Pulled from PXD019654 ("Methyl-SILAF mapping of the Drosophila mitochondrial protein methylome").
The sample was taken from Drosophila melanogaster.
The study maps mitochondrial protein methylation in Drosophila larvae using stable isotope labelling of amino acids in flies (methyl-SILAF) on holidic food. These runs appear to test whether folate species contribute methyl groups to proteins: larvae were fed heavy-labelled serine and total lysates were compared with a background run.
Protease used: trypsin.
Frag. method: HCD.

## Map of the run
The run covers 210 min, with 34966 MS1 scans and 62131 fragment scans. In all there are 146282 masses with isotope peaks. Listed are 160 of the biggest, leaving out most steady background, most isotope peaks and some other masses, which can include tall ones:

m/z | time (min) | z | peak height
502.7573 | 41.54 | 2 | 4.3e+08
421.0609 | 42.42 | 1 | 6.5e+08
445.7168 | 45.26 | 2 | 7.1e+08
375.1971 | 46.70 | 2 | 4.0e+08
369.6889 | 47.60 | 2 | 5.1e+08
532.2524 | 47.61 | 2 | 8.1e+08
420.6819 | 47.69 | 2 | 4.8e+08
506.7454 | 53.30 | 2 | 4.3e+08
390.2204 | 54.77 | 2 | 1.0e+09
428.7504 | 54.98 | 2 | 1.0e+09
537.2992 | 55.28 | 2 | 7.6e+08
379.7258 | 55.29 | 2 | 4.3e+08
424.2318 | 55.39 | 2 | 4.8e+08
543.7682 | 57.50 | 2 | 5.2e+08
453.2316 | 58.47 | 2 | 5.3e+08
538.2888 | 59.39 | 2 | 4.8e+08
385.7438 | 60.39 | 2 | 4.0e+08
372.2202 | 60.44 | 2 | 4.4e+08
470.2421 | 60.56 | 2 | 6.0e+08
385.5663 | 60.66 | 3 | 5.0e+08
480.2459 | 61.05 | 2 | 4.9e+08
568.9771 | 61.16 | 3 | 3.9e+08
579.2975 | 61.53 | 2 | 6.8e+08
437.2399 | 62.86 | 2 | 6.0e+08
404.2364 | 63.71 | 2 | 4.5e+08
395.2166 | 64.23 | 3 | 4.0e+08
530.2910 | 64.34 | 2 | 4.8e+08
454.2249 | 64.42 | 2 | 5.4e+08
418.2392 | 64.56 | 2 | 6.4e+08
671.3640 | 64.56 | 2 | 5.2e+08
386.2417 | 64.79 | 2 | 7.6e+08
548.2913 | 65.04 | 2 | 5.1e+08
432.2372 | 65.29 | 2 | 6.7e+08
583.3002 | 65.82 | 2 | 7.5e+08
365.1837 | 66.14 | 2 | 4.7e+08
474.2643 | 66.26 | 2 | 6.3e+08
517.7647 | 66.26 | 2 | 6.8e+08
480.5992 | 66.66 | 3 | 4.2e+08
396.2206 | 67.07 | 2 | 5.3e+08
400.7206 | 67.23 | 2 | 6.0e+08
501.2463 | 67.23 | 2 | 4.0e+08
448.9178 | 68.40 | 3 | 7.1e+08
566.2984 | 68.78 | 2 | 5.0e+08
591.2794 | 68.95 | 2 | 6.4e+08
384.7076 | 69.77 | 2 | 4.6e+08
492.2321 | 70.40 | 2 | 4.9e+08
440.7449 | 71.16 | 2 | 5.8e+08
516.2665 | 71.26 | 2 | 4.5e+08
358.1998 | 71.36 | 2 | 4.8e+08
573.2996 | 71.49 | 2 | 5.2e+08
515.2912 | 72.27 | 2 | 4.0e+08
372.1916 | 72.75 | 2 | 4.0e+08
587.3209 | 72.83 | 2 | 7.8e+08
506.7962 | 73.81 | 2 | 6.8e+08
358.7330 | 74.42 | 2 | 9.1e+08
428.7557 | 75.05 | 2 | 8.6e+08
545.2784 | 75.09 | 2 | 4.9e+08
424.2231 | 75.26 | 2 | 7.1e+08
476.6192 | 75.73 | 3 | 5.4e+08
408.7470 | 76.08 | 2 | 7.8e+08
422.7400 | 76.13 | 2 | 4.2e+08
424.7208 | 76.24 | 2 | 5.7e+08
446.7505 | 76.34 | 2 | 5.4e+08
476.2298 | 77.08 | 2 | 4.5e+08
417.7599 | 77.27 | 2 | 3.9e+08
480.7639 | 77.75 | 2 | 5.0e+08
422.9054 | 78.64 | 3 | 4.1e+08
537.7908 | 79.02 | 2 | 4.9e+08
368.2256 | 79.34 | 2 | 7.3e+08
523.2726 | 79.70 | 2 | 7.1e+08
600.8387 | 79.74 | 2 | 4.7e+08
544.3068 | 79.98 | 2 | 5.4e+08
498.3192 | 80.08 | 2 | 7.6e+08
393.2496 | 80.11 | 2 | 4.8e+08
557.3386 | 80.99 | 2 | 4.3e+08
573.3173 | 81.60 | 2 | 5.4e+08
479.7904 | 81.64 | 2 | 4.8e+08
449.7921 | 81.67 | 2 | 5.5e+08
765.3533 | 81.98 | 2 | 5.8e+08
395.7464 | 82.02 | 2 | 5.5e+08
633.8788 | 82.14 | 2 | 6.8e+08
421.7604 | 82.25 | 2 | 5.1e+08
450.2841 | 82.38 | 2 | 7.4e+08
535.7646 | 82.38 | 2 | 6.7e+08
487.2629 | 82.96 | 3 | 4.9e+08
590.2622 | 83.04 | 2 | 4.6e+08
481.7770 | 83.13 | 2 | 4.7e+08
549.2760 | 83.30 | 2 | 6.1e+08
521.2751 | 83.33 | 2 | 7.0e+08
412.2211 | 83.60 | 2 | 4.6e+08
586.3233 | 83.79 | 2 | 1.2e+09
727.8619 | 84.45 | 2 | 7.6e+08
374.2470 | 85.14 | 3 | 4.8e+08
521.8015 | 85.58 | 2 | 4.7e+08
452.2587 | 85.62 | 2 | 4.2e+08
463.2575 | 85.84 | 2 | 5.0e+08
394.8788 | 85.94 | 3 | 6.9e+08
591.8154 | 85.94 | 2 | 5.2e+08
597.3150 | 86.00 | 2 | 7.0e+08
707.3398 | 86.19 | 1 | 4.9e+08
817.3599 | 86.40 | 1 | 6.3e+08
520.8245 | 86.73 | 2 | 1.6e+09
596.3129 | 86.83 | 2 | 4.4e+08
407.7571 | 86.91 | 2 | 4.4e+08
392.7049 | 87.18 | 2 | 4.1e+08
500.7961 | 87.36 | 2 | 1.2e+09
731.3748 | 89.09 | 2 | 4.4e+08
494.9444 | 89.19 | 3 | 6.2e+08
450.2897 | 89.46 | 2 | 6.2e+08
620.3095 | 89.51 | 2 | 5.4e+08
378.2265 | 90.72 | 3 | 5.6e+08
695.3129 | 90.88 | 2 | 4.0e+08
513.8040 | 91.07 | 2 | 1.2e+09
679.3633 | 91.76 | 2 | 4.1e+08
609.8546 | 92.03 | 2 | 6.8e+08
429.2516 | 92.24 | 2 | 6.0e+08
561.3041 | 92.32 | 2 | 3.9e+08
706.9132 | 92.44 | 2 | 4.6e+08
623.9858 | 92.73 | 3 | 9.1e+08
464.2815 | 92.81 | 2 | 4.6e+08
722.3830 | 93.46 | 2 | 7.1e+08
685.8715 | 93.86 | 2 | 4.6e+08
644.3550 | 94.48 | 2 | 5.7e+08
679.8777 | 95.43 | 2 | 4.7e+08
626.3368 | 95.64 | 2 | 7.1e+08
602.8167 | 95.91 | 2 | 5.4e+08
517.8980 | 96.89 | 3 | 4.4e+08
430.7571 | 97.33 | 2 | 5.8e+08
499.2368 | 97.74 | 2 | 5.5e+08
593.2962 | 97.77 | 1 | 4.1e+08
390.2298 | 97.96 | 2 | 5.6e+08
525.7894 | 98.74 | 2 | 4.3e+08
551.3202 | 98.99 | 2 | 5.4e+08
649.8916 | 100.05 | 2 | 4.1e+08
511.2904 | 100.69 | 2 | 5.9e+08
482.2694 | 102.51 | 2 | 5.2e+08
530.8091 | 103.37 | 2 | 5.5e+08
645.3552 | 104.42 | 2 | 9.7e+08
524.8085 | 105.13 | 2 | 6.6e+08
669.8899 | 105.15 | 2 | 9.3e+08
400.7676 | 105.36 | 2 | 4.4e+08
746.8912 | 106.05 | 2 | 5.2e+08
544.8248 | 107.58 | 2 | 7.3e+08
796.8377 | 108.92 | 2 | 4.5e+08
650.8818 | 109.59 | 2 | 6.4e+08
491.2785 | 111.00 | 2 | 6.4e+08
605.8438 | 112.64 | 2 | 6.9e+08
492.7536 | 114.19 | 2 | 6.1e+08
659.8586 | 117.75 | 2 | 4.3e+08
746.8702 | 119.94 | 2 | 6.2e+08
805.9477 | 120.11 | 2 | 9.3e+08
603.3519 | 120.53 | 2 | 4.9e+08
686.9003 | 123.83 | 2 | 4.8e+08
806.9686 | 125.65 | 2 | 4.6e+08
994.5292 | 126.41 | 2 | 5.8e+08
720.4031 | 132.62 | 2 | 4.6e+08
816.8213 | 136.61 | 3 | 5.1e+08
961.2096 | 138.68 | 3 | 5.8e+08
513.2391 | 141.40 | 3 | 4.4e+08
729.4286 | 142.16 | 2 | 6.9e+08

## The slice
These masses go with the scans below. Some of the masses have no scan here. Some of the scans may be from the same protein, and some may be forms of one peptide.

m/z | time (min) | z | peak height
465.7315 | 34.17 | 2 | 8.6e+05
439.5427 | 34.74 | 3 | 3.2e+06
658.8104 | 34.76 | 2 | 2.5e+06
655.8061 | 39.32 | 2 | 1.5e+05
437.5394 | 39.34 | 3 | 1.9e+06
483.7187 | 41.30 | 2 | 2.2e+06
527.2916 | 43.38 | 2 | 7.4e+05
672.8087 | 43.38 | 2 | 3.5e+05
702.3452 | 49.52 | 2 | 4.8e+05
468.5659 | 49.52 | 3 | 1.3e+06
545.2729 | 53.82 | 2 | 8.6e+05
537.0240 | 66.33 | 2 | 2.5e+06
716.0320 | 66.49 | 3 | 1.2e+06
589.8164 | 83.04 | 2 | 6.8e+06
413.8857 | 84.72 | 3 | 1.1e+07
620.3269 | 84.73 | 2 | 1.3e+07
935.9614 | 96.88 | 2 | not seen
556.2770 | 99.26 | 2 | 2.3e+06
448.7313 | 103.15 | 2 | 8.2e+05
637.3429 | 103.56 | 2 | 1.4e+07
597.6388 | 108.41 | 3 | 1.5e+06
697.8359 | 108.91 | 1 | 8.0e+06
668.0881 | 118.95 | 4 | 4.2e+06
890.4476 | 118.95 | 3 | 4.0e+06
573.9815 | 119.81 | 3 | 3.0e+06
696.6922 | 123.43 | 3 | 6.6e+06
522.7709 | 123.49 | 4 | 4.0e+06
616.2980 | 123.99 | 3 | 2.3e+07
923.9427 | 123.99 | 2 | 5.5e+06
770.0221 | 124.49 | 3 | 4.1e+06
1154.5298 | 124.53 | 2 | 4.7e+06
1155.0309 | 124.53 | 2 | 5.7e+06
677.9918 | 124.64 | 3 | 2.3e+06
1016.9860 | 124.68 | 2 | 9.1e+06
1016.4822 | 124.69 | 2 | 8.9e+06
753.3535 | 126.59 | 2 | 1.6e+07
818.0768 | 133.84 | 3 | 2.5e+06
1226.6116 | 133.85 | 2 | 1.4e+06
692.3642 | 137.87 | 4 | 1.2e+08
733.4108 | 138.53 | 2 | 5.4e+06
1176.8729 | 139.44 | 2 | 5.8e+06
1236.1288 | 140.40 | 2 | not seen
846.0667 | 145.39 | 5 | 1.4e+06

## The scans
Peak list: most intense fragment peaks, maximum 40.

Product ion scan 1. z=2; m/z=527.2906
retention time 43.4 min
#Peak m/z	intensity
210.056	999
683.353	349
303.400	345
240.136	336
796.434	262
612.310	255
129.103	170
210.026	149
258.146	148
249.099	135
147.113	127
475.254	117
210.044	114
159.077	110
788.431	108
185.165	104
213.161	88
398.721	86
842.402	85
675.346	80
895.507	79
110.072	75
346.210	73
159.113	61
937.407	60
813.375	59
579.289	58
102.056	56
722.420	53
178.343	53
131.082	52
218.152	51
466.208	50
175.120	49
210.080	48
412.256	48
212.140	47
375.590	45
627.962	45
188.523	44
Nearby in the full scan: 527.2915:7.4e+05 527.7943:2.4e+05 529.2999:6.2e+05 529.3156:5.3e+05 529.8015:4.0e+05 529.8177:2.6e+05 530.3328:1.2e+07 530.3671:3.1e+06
Proposed sequence: ASVLAHEQAK (prob. 0.99)
Source protein: Probable cytochrome P450 12d1 proximal, mitochondrial (Cyp12d1-p, P82712) (or a close relative)
Fragment ions:
imm. E: 102.056
imm. H: 110.072
y1-H2O: 129.103
a2: 131.082
y1: 147.113
b2: 159.077
internal-VL-CO: 185.165
internal-VL: 213.161
y2: 218.152
b3-H2O: 240.136
b3: 258.146
y3: 346.210
y7 2+: 398.721
internal-AHEQ: 466.208
y4: 475.254
y5: 612.310
y6: 683.353
y7: 796.434
y8: 895.507

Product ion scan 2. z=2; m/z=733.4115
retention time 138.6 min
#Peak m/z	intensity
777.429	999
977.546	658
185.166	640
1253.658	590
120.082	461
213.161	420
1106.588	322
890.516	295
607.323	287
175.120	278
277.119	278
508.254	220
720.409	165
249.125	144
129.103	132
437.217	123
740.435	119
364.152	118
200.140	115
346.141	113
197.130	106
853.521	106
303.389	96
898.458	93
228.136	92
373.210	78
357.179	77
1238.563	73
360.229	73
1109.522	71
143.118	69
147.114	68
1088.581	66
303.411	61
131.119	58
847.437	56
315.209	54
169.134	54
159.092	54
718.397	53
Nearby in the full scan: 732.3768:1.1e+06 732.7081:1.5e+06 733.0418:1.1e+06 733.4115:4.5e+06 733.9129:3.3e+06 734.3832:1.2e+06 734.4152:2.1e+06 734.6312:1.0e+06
Proposed sequence: LVFESLGLVAFDR (prob. 0.99)
Source protein: Probable cytochrome P450 12d1 proximal, mitochondrial (Cyp12d1-p, P82712) (or a close relative)
Fragment ions:
imm. F: 120.082
y1: 175.120
a2: 185.166
b2: 213.161
internal-FE-CO: 249.125
internal-FE: 277.119
internal-FES-H2O: 346.141
b3: 360.229
internal-FES: 364.152
y3: 437.217
y4: 508.254
y5: 607.323
y6: 720.409
y7: 777.429
y8: 890.516
y9: 977.546
y10-H2O: 1088.581
y10: 1106.588
y11: 1253.658

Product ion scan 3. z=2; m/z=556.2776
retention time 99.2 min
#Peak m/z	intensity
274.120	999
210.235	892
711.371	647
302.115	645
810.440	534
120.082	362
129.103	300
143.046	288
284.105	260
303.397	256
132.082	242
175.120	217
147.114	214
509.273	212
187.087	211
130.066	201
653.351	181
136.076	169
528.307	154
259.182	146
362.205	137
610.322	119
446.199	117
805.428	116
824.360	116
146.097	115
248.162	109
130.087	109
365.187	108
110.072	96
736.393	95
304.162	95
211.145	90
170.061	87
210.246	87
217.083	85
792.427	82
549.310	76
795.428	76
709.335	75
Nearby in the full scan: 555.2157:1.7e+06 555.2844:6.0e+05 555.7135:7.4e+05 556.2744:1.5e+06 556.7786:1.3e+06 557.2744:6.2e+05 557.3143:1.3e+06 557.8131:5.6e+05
Proposed sequence: DWVTTFNTK (prob. 0.99)
Source protein: Probable cytochrome P450 12d1 proximal, mitochondrial (Cyp12d1-p, P82712) (or a close relative)
Fragment ions:
imm. F: 120.082
y1-H2O: 129.103
y1-NH3: 130.087
y1: 147.114
y2: 248.162
a2: 274.120
b2-H2O: 284.105
b2: 302.115
y3: 362.205
y4: 509.273
y5: 610.322
y6: 711.371
y7-H2O: 792.427
y7: 810.440

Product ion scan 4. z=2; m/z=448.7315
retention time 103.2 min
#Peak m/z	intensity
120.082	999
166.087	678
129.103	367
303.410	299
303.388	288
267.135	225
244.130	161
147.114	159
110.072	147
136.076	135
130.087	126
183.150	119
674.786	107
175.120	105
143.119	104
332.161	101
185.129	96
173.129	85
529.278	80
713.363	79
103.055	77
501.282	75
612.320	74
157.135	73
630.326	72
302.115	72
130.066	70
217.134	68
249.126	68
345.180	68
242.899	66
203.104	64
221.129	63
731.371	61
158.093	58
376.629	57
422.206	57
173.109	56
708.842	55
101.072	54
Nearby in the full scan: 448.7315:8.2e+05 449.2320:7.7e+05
Proposed sequence: KDWVTTF (prob. 0.95)
Source protein: Probable cytochrome P450 12d1 proximal, mitochondrial (Cyp12d1-p, P82712) (or a close relative)
Fragment ions:
imm. F: 120.082
y1: 166.087
internal-TT: 203.104
b2: 244.130
y2-H2O: 249.126
y2: 267.135
internal-DW: 302.115
a4: 501.282
b4: 529.278
b5-H2O: 612.320
b5: 630.326
b6-H2O: 713.363
b6: 731.371

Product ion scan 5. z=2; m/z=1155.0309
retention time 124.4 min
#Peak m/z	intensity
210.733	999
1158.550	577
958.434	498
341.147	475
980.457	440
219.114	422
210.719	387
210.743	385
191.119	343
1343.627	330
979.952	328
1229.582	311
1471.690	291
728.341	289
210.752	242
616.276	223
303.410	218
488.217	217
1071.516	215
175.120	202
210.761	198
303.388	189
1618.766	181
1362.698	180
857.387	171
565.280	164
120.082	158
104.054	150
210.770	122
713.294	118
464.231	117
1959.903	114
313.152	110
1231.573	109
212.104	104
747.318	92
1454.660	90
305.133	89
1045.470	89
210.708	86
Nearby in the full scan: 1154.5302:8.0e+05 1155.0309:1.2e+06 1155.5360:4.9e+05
Proposed sequence: AFMPGGEFQNASITEYTSAMR via the M+1 peak (prob. 0.99)
Source protein: Probable cytochrome P450 12d1 proximal, mitochondrial (Cyp12d1-p, P82712) (or a close relative)
Fragment ions:
imm. M: 104.054
imm. F: 120.082
y1: 175.120
a2: 191.119
internal-PGG: 212.104
b2: 219.114
internal-PGGE: 341.147
y4: 464.231
internal-PGGEF: 488.217
y5: 565.280
internal-PGGEFQ: 616.276
y6: 728.341
y7: 857.387
y8: 958.434
y18 2+: 979.952
y18 2+ 13C: 980.457
y19 2+: 1045.470
y9: 1071.516
y10: 1158.550
y11: 1229.582
y12: 1343.627
y13-NH3: 1454.660
y13: 1471.690
y14: 1618.766

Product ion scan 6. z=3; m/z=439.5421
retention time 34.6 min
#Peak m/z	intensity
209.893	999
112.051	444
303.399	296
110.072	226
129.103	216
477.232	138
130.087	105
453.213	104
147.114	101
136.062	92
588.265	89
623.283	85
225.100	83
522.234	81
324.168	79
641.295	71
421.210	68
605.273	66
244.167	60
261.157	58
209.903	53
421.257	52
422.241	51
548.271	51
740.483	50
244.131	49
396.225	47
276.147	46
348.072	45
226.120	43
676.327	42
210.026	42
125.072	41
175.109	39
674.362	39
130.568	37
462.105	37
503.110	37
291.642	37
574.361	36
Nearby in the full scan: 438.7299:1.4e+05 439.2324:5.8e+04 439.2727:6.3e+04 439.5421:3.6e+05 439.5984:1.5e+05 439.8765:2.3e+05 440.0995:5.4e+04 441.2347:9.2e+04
Proposed sequence: HSVESTAQSENK (prob. 0.99)
Source protein: V-type proton ATPase catalytic subunit A isoform 2 (Vha68-2, Q27331)
Fragment ions:
imm. H: 110.072
y1-H2O: 129.103
y1-NH3: 130.087
y1: 147.114
b2: 225.100
y2-NH3: 244.131
y2: 261.157
b3: 324.168
b4: 453.213
y4: 477.232
b5-H2O: 522.234
y5-NH3: 588.265
b6-H2O: 623.283
b6: 641.295
y6: 676.327

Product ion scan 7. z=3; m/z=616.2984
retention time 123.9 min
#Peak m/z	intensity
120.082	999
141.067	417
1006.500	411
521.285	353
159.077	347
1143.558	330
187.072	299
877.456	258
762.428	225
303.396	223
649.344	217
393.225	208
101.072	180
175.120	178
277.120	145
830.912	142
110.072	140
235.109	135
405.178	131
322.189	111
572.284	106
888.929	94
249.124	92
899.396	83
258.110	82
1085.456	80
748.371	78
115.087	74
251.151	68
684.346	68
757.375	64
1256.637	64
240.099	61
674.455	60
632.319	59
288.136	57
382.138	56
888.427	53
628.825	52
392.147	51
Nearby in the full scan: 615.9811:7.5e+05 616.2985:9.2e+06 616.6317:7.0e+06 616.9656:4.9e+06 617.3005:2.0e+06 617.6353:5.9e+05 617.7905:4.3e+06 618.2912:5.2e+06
Proposed sequence: ADFEQLHEDLQQAFR (prob. 0.99)
Source protein: V-type proton ATPase catalytic subunit A isoform 2 (Vha68-2, Q27331)
Fragment ions:
imm. Q: 101.072
imm. H: 110.072
imm. F: 120.082
a2: 159.077
y1: 175.120
b2: 187.072
internal-EQ-H2O: 240.099
internal-FE-CO: 249.124
internal-LH: 251.151
internal-EQ: 258.110
internal-FE: 277.120
y2: 322.189
internal-HED: 382.138
internal-DFE: 392.147
y3: 393.225
internal-FEQ: 405.178
y4: 521.285
y9 2+: 572.284
y10 2+: 628.825
y5-NH3: 632.319
y5: 649.344
y11-NH3 2+: 684.346
y12-H2O 2+: 748.371
y12 2+: 757.375
y6: 762.428
y13 2+: 830.912
y7: 877.456
y14 2+: 888.427
y14 2+ 13C: 888.929
y8: 1006.500
b9: 1085.456
y9: 1143.558
y10: 1256.637

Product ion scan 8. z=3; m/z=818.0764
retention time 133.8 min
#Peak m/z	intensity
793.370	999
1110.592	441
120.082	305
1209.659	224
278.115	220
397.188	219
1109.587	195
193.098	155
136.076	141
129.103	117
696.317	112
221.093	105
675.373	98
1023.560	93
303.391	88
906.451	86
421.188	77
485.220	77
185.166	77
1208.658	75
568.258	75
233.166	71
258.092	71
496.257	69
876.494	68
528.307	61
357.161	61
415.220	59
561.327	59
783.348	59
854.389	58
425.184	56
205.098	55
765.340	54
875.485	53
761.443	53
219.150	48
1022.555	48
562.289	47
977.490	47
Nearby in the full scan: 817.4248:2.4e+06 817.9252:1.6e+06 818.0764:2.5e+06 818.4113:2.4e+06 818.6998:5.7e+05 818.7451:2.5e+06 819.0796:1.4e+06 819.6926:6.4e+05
Proposed sequence: VLDSLFPC(cam)VQGGTTAIPGAFGC(cam)GK (prob. 0.90)
Source protein: V-type proton ATPase catalytic subunit A isoform 2 (Vha68-2, Q27331) (or a close relative)
Fragment ions:
imm. F: 120.082
y1-H2O: 129.103
a2: 185.166
internal-FG: 205.098
internal-PC(cam): 258.092
internal-PC(cam)V: 357.161
y8 2+: 397.188
b4: 415.220
y4: 421.188
internal-PC(cam)VQ: 485.220
b5: 528.307
y5: 568.258
b6: 675.373
y7: 696.317
y8: 793.370
y9: 906.451
y10: 977.490
Looks chimeric with: GYGFVSFNSLTALEK, 2+, precursor 816.92. Ions: b2 221.093, b3 278.115, b4 425.184, y5 561.327, y7 761.443, y8 875.485, y9 1022.555, y10 1109.587, y11 1208.658

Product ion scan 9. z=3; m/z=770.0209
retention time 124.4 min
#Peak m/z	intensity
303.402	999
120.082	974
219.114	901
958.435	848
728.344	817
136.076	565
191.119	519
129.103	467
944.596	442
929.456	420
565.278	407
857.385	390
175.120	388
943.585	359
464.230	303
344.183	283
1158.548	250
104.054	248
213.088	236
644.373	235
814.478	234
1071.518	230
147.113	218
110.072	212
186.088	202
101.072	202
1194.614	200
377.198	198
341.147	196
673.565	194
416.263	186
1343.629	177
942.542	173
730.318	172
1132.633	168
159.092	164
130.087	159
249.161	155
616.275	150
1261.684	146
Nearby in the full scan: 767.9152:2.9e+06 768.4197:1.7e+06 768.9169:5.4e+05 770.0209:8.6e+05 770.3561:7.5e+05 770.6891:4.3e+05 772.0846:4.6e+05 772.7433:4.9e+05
Proposed sequence: AFMPGGEFQNASITEYTSAMR (prob. 0.99)
Source protein: Probable cytochrome P450 12d1 proximal, mitochondrial (Cyp12d1-p, P82712) (or a close relative)
Fragment ions:
imm. Q: 101.072
imm. M: 104.054
imm. F: 120.082
imm. Y: 136.076
y1: 175.120
internal-NA: 186.088
a2: 191.119
b2: 219.114
internal-PGGE: 341.147
internal-ITE: 344.183
y3: 377.198
y4: 464.230
y5: 565.278
internal-PGGEFQ: 616.275
y6: 728.344
y7: 857.385
y8: 958.435
y9: 1071.518
y10: 1158.548
y12: 1343.629

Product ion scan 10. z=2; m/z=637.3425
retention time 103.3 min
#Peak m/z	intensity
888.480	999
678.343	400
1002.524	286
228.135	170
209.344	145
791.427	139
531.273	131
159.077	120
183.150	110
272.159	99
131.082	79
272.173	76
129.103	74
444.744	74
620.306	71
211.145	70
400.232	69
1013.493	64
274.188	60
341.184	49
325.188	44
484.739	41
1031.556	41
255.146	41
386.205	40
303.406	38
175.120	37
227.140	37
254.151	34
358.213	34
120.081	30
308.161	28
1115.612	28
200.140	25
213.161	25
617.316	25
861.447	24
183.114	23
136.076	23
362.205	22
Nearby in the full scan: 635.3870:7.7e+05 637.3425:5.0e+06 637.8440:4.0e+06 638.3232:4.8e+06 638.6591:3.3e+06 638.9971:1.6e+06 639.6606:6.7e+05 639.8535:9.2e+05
Proposed sequence: SAINPIFMQPR (prob. 0.99)
Source protein: Probable cytochrome P450 12d1 proximal, mitochondrial (Cyp12d1-p, P82712) (or a close relative)
Fragment ions:
imm. F: 120.081
a2: 131.082
b2: 159.077
y1: 175.120
internal-PI-CO: 183.150
internal-IN-CO: 200.140
internal-PI: 211.145
internal-IN: 228.135
b3-H2O: 254.151
y2-NH3: 255.146
b3: 272.159
y2: 272.173
internal-INP: 325.188
a4: 358.213
b4: 386.205
y3: 400.232
y7 2+: 444.744
y4: 531.273
internal-PIFMQ: 617.316
y5: 678.343
y6: 791.427
y7: 888.480
y9: 1115.612

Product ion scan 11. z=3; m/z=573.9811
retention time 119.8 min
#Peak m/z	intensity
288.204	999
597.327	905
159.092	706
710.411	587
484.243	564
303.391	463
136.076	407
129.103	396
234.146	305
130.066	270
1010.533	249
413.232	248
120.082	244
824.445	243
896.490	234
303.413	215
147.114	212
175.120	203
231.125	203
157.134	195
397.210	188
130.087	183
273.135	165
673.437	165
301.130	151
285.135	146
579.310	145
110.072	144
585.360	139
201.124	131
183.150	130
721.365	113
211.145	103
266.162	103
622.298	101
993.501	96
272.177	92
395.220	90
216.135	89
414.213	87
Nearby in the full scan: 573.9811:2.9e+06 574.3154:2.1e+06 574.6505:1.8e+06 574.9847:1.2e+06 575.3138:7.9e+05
Proposed sequence: KHFPSINWLISYSK (prob. 0.99)
Source protein: V-type proton ATPase catalytic subunit A isoform 2 (Vha68-2, Q27331) (or a close relative)
Fragment ions:
imm. H: 110.072
imm. F: 120.082
y1-H2O: 129.103
y1-NH3: 130.087
imm. Y: 136.076
y1: 147.114
imm. W: 159.092
internal-SI: 201.124
y2-H2O: 216.135
y2: 234.146
b2: 266.162
internal-NW-CO: 273.135
internal-HF: 285.135
internal-NW: 301.130
b3-H2O: 395.220
y3: 397.210
b3: 413.232
internal-INW: 414.213
y4: 484.243
b5-H2O: 579.310
y5: 597.327
b7: 824.445
y7: 896.490
b8-NH3: 993.501
b8: 1010.533

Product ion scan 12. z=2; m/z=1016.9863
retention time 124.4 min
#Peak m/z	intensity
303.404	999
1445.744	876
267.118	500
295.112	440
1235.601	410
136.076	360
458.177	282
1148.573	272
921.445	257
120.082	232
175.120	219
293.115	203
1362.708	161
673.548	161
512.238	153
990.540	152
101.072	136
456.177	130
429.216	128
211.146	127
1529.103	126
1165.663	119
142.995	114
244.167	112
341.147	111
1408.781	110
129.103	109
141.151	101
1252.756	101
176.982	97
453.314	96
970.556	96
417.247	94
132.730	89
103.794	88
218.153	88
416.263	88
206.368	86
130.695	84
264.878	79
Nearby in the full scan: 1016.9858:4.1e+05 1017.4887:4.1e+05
Proposed sequence: MYYEPLSNINNEFIER via the M+1 peak (prob. 0.99)
Source protein: Probable cytochrome P450 12d1 proximal, mitochondrial (Cyp12d1-p, P82712) (or a close relative)
Fragment ions:
imm. F: 120.082
imm. Y: 136.076
y1: 175.120
internal-PL: 211.146
a2: 267.118
internal-YE: 293.115
b2: 295.112
y3: 417.247
internal-YYE: 456.177
b3: 458.177
y7: 921.445
y9: 1148.573
y10: 1235.601
y12: 1445.744

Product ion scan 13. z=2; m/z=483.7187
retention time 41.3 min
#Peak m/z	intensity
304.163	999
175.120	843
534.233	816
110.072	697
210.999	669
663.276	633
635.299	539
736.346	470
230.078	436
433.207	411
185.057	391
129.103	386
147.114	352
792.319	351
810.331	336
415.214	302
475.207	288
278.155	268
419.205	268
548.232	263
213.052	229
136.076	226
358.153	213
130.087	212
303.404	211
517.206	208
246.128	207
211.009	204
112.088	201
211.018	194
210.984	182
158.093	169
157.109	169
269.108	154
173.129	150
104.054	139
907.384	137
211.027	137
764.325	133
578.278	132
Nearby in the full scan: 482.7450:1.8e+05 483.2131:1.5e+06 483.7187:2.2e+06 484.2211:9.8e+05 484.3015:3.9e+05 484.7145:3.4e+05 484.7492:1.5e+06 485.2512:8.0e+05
Proposed sequence: RFDDEER (prob. 0.99)
Source protein: V-type proton ATPase catalytic subunit A isoform 2 (Vha68-2, Q27331)
Fragment ions:
imm. R-NH3: 112.088
y1-H2O: 157.109
y1-NH3: 158.093
y1: 175.120
y2: 304.163
b3: 419.205
y3: 433.207
parent-NH3 2+: 475.207
b4-NH3: 517.206
b4: 534.233
y4: 548.232
b5: 663.276
a6: 764.325
b6: 792.319
y6: 810.331

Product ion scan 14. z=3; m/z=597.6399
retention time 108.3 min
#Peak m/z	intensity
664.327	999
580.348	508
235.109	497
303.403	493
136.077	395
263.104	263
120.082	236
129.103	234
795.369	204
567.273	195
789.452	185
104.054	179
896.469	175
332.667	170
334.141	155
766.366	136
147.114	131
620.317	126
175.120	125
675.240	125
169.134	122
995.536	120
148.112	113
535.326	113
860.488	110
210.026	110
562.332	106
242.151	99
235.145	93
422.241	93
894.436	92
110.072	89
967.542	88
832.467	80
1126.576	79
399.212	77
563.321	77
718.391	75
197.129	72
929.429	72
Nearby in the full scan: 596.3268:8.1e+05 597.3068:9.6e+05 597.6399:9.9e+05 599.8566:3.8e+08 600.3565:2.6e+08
Proposed sequence: KRYGDIYVMPGMFGR via the M+1 peak (prob. 0.90)
Source protein: Probable cytochrome P450 12d1 proximal, mitochondrial (Cyp12d1-p, P82712) (or a close relative)
Fragment ions:
imm. M: 104.054
imm. F: 120.082
imm. Y: 136.077
y1: 175.120
y6 2+: 332.667
y5: 567.273
b5: 620.317
y6: 664.327
y7: 795.369
y8: 894.436
b7: 896.469
a8: 967.542
b8: 995.536
b9: 1126.576

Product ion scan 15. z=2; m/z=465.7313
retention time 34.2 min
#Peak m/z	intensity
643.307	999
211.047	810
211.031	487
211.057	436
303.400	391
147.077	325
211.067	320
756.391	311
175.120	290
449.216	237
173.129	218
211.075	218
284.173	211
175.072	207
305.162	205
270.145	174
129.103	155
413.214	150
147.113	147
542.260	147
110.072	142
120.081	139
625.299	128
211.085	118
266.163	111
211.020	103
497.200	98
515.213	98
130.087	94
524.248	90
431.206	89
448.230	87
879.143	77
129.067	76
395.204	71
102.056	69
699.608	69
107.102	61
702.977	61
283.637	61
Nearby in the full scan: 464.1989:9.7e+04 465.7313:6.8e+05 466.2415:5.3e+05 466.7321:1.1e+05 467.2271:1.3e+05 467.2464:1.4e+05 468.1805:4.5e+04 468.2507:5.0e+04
Proposed sequence: SSITEEHK (prob. 0.99)
Source protein: Probable cytochrome P450 12d1 proximal, mitochondrial (Cyp12d1-p, P82712) (or a close relative)
Fragment ions:
imm. E: 102.056
imm. H: 110.072
y1-H2O: 129.103
y1-NH3: 130.087
a2: 147.077
y1: 147.113
b2: 175.072
y2-H2O: 266.163
b3-H2O: 270.145
y2: 284.173
y3-H2O: 395.204
y3: 413.214
internal-TEEH: 497.200
y4-H2O: 524.248
y4: 542.260
y5-H2O: 625.299
y5: 643.307
y6: 756.391

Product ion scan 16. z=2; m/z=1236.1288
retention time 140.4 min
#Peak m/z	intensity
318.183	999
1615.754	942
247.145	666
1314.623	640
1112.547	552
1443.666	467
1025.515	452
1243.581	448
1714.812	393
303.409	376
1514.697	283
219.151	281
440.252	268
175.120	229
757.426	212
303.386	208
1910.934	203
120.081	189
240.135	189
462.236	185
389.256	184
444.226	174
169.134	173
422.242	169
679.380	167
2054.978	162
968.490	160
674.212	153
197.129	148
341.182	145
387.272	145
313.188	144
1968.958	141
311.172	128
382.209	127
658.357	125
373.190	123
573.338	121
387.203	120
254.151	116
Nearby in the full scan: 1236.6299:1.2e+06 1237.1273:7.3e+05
Proposed sequence: VFAVSGPVVTAEAMSGSAMYELVR (prob. 0.99)
Source protein: V-type proton ATPase catalytic subunit A isoform 2 (Vha68-2, Q27331)
Fragment ions:
imm. F: 120.081
internal-PV-CO: 169.134
y1: 175.120
internal-PV: 197.129
a2: 219.151
b2: 247.145
internal-GPV: 254.151
b3: 318.183
internal-VSGP: 341.182
y3: 387.272
b7: 658.357
y5: 679.380
b8: 757.426
y8: 968.490
y9: 1025.515
y10: 1112.547
y11: 1243.581
y12: 1314.623
y13: 1443.666
y14: 1514.697
y15: 1615.754
y16: 1714.812
y18: 1910.934
y20: 2054.978

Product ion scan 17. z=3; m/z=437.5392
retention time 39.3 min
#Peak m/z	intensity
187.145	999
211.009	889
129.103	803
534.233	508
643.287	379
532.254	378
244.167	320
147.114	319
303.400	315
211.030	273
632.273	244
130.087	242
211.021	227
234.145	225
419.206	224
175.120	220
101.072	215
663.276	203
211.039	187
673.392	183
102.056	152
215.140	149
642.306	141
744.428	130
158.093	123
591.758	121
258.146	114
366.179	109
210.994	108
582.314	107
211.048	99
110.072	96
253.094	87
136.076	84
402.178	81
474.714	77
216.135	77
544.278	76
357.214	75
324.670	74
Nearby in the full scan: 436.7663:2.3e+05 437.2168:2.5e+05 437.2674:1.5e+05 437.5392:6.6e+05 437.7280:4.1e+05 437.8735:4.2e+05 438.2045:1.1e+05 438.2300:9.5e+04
Against scan 13, this peptide measures about 344.17 Da heavier. Shared peaks include that scan's b3, b4 and b5.
Proposed sequence: RFDDEERESK (prob. 0.99)
Source protein: V-type proton ATPase catalytic subunit A isoform 2 (Vha68-2, Q27331)
Fragment ions:
imm. E: 102.056
y1-H2O: 129.103
y1-NH3: 130.087
y1: 147.114
y2-H2O: 216.135
y2: 234.145
y5 2+: 324.670
b3-NH3: 402.178
b3: 419.206
b7 2+: 474.714
b4: 534.233
b5: 663.276

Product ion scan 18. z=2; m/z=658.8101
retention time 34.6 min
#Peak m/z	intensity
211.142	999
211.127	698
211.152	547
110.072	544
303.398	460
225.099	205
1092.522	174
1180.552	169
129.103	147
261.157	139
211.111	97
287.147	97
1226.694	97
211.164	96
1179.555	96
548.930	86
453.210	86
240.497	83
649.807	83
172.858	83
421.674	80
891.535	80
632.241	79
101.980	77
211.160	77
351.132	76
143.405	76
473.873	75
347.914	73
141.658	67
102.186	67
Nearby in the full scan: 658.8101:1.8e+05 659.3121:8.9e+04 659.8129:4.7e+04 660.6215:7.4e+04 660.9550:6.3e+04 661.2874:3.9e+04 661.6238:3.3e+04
Same neutral mass as scan 6, in a different charge state and at about the same time. Shared peaks include that scan's b2, b4 and y2.
Proposed sequence: HSVESTAQSENK (prob. 0.90)
Source protein: V-type proton ATPase catalytic subunit A isoform 2 (Vha68-2, Q27331)
Fragment ions:
imm. H: 110.072
y1-H2O: 129.103
b2: 225.099
y2: 261.157
b4: 453.210
parent-H2O 2+: 649.807
y10: 1092.522
y11: 1179.555

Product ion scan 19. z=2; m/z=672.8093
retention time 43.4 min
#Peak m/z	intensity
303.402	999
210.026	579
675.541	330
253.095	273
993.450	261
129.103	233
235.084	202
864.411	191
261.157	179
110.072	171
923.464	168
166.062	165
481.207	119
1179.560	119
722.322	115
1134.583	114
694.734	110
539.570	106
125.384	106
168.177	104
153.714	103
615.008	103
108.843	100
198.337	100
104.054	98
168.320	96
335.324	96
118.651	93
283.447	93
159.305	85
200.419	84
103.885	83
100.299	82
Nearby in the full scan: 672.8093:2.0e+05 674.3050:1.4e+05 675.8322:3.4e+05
Proposed sequence: (fo)-HSVESTAQSENK (prob. 0.40)
Source protein: V-type proton ATPase catalytic subunit A isoform 2 (Vha68-2, Q27331), if the peptide is right
Fragment ions:
imm. H: 110.072
y1-H2O: 129.103
b1: 166.062
b2-H2O: 235.084
b2: 253.095
y2: 261.157
b4: 481.207
y8: 864.411
y9: 993.450
y11: 1179.560

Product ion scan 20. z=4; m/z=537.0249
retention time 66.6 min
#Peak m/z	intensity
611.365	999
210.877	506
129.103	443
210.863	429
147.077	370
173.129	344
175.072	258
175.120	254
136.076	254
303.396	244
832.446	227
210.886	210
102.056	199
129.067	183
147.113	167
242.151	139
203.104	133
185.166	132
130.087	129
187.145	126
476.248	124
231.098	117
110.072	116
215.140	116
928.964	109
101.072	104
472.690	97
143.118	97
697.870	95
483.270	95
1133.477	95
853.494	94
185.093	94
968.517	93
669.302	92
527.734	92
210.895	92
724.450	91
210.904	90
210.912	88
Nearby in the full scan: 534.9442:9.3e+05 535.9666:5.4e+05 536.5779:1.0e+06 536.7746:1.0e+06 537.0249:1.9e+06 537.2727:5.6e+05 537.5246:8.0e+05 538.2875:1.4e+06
Proposed sequence: SSITEEHKTYDEIPRPNK via the M+1 peak (prob. 0.90)
Source protein: Probable cytochrome P450 12d1 proximal, mitochondrial (Cyp12d1-p, P82712) (or a close relative)
Fragment ions:
imm. E: 102.056
imm. H: 110.072
y1-H2O: 129.103
y1-NH3: 130.087
imm. Y: 136.076
a2: 147.077
y1: 147.113
b2: 175.072
y8-NH3 2+: 476.248
y5: 611.365
y6: 724.450
y7: 853.494
y15 2+: 928.964
y8: 968.517

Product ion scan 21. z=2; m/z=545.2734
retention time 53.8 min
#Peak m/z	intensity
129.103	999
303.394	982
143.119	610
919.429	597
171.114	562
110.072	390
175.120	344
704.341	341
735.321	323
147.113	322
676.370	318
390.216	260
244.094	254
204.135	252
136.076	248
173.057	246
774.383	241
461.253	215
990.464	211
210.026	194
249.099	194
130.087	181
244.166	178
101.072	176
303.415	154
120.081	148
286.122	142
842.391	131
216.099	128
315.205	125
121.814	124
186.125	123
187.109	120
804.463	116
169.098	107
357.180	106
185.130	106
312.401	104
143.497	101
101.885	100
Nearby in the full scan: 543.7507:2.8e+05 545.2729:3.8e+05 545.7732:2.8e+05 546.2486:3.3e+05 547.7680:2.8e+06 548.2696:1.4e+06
Proposed sequence: VASQNEAWGK (prob. 0.99)
Source protein: Probable cytochrome P450 12d1 proximal, mitochondrial (Cyp12d1-p, P82712) (or a close relative)
Fragment ions:
imm. Q: 101.072
y1-H2O: 129.103
y1-NH3: 130.087
a2: 143.119
y1: 147.113
b2: 171.114
y2-H2O: 186.125
y2-NH3: 187.109
y2: 204.135
y3: 390.216
y4: 461.253
y6: 704.341
y8: 919.429
y9: 990.464

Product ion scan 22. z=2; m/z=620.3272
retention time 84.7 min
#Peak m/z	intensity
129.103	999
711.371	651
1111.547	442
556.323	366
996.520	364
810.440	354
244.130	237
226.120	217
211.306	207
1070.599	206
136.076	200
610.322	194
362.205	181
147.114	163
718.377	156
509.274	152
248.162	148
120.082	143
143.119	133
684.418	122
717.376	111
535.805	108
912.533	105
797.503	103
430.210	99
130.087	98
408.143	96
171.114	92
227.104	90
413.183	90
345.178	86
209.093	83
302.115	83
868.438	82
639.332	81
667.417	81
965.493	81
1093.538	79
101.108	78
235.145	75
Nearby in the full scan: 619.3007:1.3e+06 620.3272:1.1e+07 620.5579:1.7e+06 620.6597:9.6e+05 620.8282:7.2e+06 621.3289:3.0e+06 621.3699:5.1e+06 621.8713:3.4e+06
Relative to scan 3, the neutral mass is about 128.10 Da heavier. Shared peaks include scan 3's y1, y2, y3, y4, y5, y6 and y7. Moved by the same mass: scan 3's b2 to 430.210 (b3 here).
Proposed sequence: KDWVTTFNTK (prob. 0.99)
Source protein: Probable cytochrome P450 12d1 proximal, mitochondrial (Cyp12d1-p, P82712) (or a close relative)
Fragment ions:
a1: 101.108
imm. F: 120.082
y1-H2O: 129.103
y1-NH3: 130.087
y1: 147.114
b2-H2O: 226.120
b2-NH3: 227.104
b2: 244.130
y2: 248.162
internal-DW: 302.115
y3-NH3: 345.178
y3: 362.205
b3-NH3: 413.183
b3: 430.210
y4: 509.274
y5: 610.322
y6: 711.371
y7: 810.440
y8: 996.520
b9: 1093.538
y9: 1111.547

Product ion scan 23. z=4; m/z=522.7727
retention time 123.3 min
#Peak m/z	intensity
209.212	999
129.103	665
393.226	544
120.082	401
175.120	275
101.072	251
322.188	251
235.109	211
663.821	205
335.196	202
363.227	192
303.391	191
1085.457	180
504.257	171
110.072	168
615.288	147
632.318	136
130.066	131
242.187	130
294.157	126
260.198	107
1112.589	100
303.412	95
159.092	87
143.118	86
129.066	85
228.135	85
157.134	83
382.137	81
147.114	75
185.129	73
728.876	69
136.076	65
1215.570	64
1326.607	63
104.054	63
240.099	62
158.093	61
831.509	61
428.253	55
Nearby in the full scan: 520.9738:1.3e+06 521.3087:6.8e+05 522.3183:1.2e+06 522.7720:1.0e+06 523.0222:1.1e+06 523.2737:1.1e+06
Relative to scan 7, the neutral mass is about 241.19 Da heavier. Recurring here: scan 7's y1, y2 and y3. Shifted by that mass: that scan's b2 to 428.253 (b4 here).
Proposed sequence: IKADFEQLHEDLQQAFR (prob. 0.90)
Source protein: V-type proton ATPase catalytic subunit A isoform 2 (Vha68-2, Q27331)
Fragment ions:
imm. Q: 101.072
imm. H: 110.072
imm. F: 120.082
y1-NH3: 158.093
y1: 175.120
b2: 242.187
y2: 322.188
internal-HED: 382.137
y3: 393.226
b4: 428.253
y4-NH3: 504.257
y5-NH3: 632.318
b11 2+: 663.821

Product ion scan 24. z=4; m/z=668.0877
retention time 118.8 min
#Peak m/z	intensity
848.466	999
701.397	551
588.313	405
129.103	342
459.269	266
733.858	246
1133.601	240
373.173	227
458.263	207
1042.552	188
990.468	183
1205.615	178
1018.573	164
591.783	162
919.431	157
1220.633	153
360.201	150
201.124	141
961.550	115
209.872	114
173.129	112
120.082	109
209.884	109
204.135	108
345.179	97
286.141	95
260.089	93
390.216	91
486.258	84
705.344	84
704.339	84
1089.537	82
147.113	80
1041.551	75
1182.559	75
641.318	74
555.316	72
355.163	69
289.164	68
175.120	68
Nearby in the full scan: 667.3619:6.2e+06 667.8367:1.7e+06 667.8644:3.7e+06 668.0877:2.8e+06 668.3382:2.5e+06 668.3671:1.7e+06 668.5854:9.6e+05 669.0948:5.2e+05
Proposed sequence: EHVRPDVYGEVQGLVASQNEAWGK via the M+1 peak (prob. 0.90)
Source protein: Probable cytochrome P450 12d1 proximal, mitochondrial (Cyp12d1-p, P82712) (or a close relative)
Fragment ions:
y1-H2O: 129.103
y1: 147.113
y2: 204.135
internal-GEV: 286.141
y3: 390.216
b10 2+: 591.783
b11 2+: 641.318
y6: 704.339
b12 2+: 705.344
b13 2+: 733.858
y8: 919.431
y9: 990.468
y10: 1089.537
b10: 1182.559

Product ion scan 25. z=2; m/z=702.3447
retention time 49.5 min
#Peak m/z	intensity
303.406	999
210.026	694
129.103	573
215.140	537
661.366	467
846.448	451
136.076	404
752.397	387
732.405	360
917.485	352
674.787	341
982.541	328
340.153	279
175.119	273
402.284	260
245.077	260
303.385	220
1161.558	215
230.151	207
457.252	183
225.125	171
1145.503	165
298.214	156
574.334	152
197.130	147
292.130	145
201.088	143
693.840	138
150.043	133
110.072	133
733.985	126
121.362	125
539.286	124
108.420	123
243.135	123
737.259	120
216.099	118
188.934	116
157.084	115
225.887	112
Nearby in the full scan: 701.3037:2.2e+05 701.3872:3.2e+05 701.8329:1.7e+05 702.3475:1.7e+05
Proposed sequence: ELDEANASGDKVR (prob. 0.99)
Source protein: Acetyl-CoA carboxylase, isoform A (Acc, A1Z784)
Fragment ions:
y1: 175.119
a2: 215.140
internal-ASG: 216.099
b2-H2O: 225.125
b2: 243.135
b3-H2O: 340.153
y3: 402.284
y5: 574.334
y6: 661.366
parent-NH3 2+: 693.840
y7: 732.405
y8: 846.448
y9: 917.485
y11: 1161.558

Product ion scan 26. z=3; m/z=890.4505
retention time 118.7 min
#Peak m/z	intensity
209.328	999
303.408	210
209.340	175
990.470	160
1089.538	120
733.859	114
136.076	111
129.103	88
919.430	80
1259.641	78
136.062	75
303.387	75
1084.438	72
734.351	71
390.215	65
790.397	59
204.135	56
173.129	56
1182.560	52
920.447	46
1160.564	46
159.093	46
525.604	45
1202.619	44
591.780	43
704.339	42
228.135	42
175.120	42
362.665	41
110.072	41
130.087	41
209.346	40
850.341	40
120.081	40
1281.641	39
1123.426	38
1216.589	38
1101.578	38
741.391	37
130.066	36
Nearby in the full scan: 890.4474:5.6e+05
Proposed sequence: EHVRPDVYGEVQGLVASQNEAWGK via the M+1 peak (prob. 0.90)
Source protein: Probable cytochrome P450 12d1 proximal, mitochondrial (Cyp12d1-p, P82712) (or a close relative)
Fragment ions:
imm. H: 110.072
y1-H2O: 129.103
y1-NH3: 130.087
imm. Y: 136.076
imm. W: 159.093
y2: 204.135
y3: 390.215
b10 2+: 591.780
y6: 704.339
b13 2+: 733.859
b14 2+: 790.397
y8: 919.430
y9: 990.470
y10: 1089.538
b10: 1182.560
y11: 1202.619
y12: 1259.641
b11: 1281.641

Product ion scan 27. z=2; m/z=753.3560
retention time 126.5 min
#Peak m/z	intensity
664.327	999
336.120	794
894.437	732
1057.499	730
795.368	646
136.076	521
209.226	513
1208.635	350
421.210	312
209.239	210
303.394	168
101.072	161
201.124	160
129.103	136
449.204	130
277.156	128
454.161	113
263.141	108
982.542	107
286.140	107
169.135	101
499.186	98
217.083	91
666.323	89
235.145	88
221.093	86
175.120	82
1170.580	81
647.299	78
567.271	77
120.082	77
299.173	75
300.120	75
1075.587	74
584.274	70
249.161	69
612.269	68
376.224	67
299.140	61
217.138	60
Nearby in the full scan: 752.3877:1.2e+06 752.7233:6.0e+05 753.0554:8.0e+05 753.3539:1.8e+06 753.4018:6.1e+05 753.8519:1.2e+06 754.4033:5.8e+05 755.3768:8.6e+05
Proposed sequence: YGDIYVMPGMFGR (prob. 0.99)
Source protein: Probable cytochrome P450 12d1 proximal, mitochondrial (Cyp12d1-p, P82712) (or a close relative)
Fragment ions:
imm. F: 120.082
imm. Y: 136.076
y1: 175.120
b2: 221.093
internal-YV-CO: 235.145
internal-IY-CO: 249.161
internal-YV: 263.141
internal-IY: 277.156
internal-GDI: 286.140
b3: 336.120
internal-IYV: 376.224
a4: 421.210
b4: 449.204
y5: 567.271
a5: 584.274
b5: 612.269
y6-NH3: 647.299
y6: 664.327
y7: 795.368
y8: 894.437
y9: 1057.499
y10: 1170.580

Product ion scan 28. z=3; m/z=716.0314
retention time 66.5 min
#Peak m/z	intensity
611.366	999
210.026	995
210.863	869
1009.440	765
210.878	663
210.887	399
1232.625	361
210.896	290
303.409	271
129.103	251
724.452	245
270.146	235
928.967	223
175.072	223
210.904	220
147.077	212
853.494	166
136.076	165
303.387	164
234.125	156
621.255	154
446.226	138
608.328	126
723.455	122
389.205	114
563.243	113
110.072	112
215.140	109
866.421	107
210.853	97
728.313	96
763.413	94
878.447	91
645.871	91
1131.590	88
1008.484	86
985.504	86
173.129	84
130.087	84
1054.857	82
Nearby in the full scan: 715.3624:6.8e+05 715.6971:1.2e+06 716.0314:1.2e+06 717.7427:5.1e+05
Proposed sequence: SSITEEHKTYDEIPRPNK via the M+2 peak (prob. 0.90)
Source protein: Probable cytochrome P450 12d1 proximal, mitochondrial (Cyp12d1-p, P82712) (or a close relative)
Fragment ions:
imm. H: 110.072
y1-H2O: 129.103
y1-NH3: 130.087
imm. Y: 136.076
a2: 147.077
b2: 175.072
b3-H2O: 270.146
b4: 389.205
y5: 611.366
y6: 724.452
y7: 853.494
y14 2+: 878.447
y15 2+: 928.967
y16 2+: 985.504
y9: 1131.590
y10: 1232.625

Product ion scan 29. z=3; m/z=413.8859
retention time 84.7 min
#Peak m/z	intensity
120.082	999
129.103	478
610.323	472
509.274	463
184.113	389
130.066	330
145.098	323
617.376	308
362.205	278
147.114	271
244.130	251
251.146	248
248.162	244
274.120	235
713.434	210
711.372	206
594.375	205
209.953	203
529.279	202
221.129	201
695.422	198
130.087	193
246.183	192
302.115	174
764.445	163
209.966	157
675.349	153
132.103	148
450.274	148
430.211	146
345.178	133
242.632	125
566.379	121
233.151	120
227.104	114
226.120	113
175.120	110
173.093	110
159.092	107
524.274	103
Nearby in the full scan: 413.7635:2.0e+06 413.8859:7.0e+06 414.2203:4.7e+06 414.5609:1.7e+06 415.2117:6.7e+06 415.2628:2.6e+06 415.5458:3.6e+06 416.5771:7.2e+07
The same neutral mass as scan 22, at another charge and at about the same time. Recurring here: that scan's b2, b3, y1, y2, y3, y4, y5 and y6.
Proposed sequence: KDWVTTFNTK (prob. 0.99)
Source protein: Probable cytochrome P450 12d1 proximal, mitochondrial (Cyp12d1-p, P82712) (or a close relative)
Fragment ions:
imm. F: 120.082
y1-H2O: 129.103
y1-NH3: 130.087
y1: 147.114
imm. W: 159.092
y3-NH3 2+: 173.093
b2-H2O: 226.120
b2-NH3: 227.104
b2: 244.130
y2: 248.162
internal-DW-CO: 274.120
internal-DW: 302.115
y3-NH3: 345.178
y3: 362.205
b3: 430.211
y4: 509.274
b4: 529.279
y5: 610.323
y6: 711.372

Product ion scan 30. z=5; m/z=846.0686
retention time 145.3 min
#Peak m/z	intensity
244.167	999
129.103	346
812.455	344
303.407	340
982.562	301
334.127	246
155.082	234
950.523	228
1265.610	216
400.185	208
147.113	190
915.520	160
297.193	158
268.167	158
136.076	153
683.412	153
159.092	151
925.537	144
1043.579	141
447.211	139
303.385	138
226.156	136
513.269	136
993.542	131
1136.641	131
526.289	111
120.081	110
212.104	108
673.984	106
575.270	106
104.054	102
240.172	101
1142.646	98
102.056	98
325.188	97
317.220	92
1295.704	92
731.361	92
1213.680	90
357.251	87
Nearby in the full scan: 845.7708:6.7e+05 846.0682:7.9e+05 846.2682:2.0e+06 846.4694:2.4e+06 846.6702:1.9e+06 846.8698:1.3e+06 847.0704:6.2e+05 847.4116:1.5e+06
Proposed sequence: TGKPLSVELGPGIMGSIFDGIQRPLKDINELTESIYIPK (prob. 0.60)
Source protein: V-type proton ATPase catalytic subunit A isoform 2 (Vha68-2, Q27331), if the peptide is right
Fragment ions:
imm. E: 102.056
imm. M: 104.054
imm. F: 120.081
y1-H2O: 129.103
imm. Y: 136.076
y1: 147.113
internal-GP: 155.082
internal-GPG: 212.104
y2-H2O: 226.156
y2: 244.167
internal-LGP: 268.167
internal-LGPG: 325.188
y3: 357.251
internal-PLSVE: 526.289
b7: 683.412
b8: 812.455
b9: 925.537
y8: 950.523
b10: 982.562
b12: 1136.641

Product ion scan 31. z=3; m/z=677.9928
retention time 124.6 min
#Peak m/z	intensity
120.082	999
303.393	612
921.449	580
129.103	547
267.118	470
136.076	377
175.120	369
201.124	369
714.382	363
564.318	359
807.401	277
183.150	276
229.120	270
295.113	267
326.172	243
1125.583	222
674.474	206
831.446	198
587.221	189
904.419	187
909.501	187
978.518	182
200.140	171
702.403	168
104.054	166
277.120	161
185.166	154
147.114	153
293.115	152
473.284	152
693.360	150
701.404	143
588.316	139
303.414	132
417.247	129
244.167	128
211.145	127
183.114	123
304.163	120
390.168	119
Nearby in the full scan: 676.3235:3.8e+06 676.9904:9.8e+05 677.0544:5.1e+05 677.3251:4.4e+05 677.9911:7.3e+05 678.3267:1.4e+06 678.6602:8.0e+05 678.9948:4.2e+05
Proposed sequence: MYYEPLSNINNEFIER (prob. 0.99)
Source protein: Probable cytochrome P450 12d1 proximal, mitochondrial (Cyp12d1-p, P82712) (or a close relative)
Fragment ions:
imm. M: 104.054
imm. F: 120.082
imm. Y: 136.076
y1: 175.120
internal-LS-H2O: 183.114
internal-PL-CO: 183.150
internal-LS: 201.124
internal-PL: 211.145
a2: 267.118
internal-EF: 277.120
internal-YE: 293.115
b2: 295.113
y2: 304.163
internal-YEP: 390.168
y3: 417.247
y4: 564.318
b4: 587.221
y5: 693.360
y6: 807.401
y7-NH3: 904.419
y7: 921.449

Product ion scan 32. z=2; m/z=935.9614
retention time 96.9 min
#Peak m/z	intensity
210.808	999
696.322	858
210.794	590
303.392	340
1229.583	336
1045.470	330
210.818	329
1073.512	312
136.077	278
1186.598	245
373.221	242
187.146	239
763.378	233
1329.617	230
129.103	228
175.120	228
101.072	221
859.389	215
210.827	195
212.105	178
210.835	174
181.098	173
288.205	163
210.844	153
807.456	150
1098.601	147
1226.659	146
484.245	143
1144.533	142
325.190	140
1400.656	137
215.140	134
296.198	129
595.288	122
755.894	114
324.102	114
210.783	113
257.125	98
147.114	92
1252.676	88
Proposed sequence: TLQQAGQVWYPDSSYK (prob. 0.99)
Source protein: Acetyl-CoA carboxylase, isoform A (Acc, A1Z784)
Fragment ions:
imm. Q: 101.072
y1-H2O: 129.103
imm. Y: 136.077
y1: 147.114
a2: 187.146
b2: 215.140
internal-QAG: 257.125
b3-H2O: 325.190
y4: 484.245
y6: 696.322
y7: 859.389
y8: 1045.470
y9: 1144.533
y11: 1329.617
y12: 1400.656

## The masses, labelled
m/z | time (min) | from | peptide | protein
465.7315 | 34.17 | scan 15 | SSITEEHK | Cyp12d1-p (or a close relative)
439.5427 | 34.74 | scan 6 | HSVESTAQSENK | Vha68-2
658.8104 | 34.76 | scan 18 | HSVESTAQSENK | Vha68-2
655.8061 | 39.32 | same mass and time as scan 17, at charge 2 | RFDDEERESK | Vha68-2
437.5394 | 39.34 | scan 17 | RFDDEERESK | Vha68-2
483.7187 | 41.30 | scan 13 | RFDDEER | Vha68-2
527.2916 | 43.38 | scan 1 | ASVLAHEQAK | Cyp12d1-p (or a close relative)
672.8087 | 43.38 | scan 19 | (fo)-HSVESTAQSENK (only a guess) | Vha68-2, if the peptide is right
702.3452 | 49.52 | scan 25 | ELDEANASGDKVR | Acc
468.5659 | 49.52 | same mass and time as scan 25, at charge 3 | ELDEANASGDKVR | Acc
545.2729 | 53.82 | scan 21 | VASQNEAWGK | Cyp12d1-p (or a close relative)
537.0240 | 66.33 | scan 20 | SSITEEHKTYDEIPRPNK via the M+1 peak | Cyp12d1-p (or a close relative)
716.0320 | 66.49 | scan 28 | SSITEEHKTYDEIPRPNK via the M+2 peak | Cyp12d1-p (or a close relative)
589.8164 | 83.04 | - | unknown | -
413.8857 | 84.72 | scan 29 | KDWVTTFNTK | Cyp12d1-p (or a close relative)
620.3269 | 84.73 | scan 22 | KDWVTTFNTK | Cyp12d1-p (or a close relative)
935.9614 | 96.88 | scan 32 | TLQQAGQVWYPDSSYK | Acc
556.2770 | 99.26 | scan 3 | DWVTTFNTK | Cyp12d1-p (or a close relative)
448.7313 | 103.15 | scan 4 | KDWVTTF | Cyp12d1-p (or a close relative)
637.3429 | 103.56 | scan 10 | SAINPIFMQPR | Cyp12d1-p (or a close relative)
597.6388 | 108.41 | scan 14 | KRYGDIYVMPGMFGR via the M+1 peak | Cyp12d1-p (or a close relative)
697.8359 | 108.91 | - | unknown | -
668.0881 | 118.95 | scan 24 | EHVRPDVYGEVQGLVASQNEAWGK via the M+1 peak | Cyp12d1-p (or a close relative)
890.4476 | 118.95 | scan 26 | EHVRPDVYGEVQGLVASQNEAWGK via the M+1 peak | Cyp12d1-p (or a close relative)
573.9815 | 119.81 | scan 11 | KHFPSINWLISYSK | Vha68-2 (or a close relative)
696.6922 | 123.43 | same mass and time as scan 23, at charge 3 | IKADFEQLHEDLQQAFR | Vha68-2
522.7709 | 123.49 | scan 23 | IKADFEQLHEDLQQAFR | Vha68-2
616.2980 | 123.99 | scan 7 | ADFEQLHEDLQQAFR | Vha68-2
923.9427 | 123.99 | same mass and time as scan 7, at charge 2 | ADFEQLHEDLQQAFR | Vha68-2
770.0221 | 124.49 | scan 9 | AFMPGGEFQNASITEYTSAMR | Cyp12d1-p (or a close relative)
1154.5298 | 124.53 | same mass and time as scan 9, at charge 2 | AFMPGGEFQNASITEYTSAMR | Cyp12d1-p (or a close relative)
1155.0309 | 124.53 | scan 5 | AFMPGGEFQNASITEYTSAMR via the M+1 peak | Cyp12d1-p (or a close relative)
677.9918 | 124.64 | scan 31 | MYYEPLSNINNEFIER | Cyp12d1-p (or a close relative)
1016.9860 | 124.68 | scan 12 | MYYEPLSNINNEFIER via the M+1 peak | Cyp12d1-p (or a close relative)
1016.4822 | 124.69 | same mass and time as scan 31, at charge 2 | MYYEPLSNINNEFIER | Cyp12d1-p (or a close relative)
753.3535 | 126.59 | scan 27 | YGDIYVMPGMFGR | Cyp12d1-p (or a close relative)
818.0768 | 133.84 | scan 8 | VLDSLFPC(cam)VQGGTTAIPGAFGC(cam)GK | Vha68-2 (or a close relative)
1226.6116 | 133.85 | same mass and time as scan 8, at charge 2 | VLDSLFPC(cam)VQGGTTAIPGAFGC(cam)GK | Vha68-2 (or a close relative)
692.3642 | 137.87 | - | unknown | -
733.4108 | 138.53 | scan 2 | LVFESLGLVAFDR | Cyp12d1-p (or a close relative)
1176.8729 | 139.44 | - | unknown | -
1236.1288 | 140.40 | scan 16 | VFAVSGPVVTAEAMSGSAMYELVR | Vha68-2
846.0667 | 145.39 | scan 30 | TGKPLSVELGPGIMGSIFDGIQRPLKDINELTESIYIPK (uncertain) | Vha68-2, if the peptide is right

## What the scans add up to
- Scans 1, 2, 3, 4, 5, 9, 10, 12, 14, 15, 20, 21, 22, 24, 26, 27, 28, 29 and 31: 14 peptides of Probable cytochrome P450 12d1 proximal, mitochondrial (Cyp12d1-p, P82712). These scans cover residues 23-50, 56-101, 127-150, 153-163, 167-182 and 205-217 of its 521 residues. Each could also come from a close relative.
- Scans 6, 7, 8, 11, 13, 16, 17, 18 and 23: 8 peptides of V-type proton ATPase catalytic subunit A isoform 2 (Vha68-2, Q27331). These scans cover residues 6-15, 19-42, 230-253, 440-453, 550-561 and 594-610 of its 614 residues. 2 of the peptides could also come from a close relative. Scans 19 and 30 may belong here too.
- Scans 25 and 32: 2 peptides of Acetyl-CoA carboxylase, isoform A (Acc, A1Z784). These scans cover residues 2141-2156 and 2281-2293 of its 2482 residues.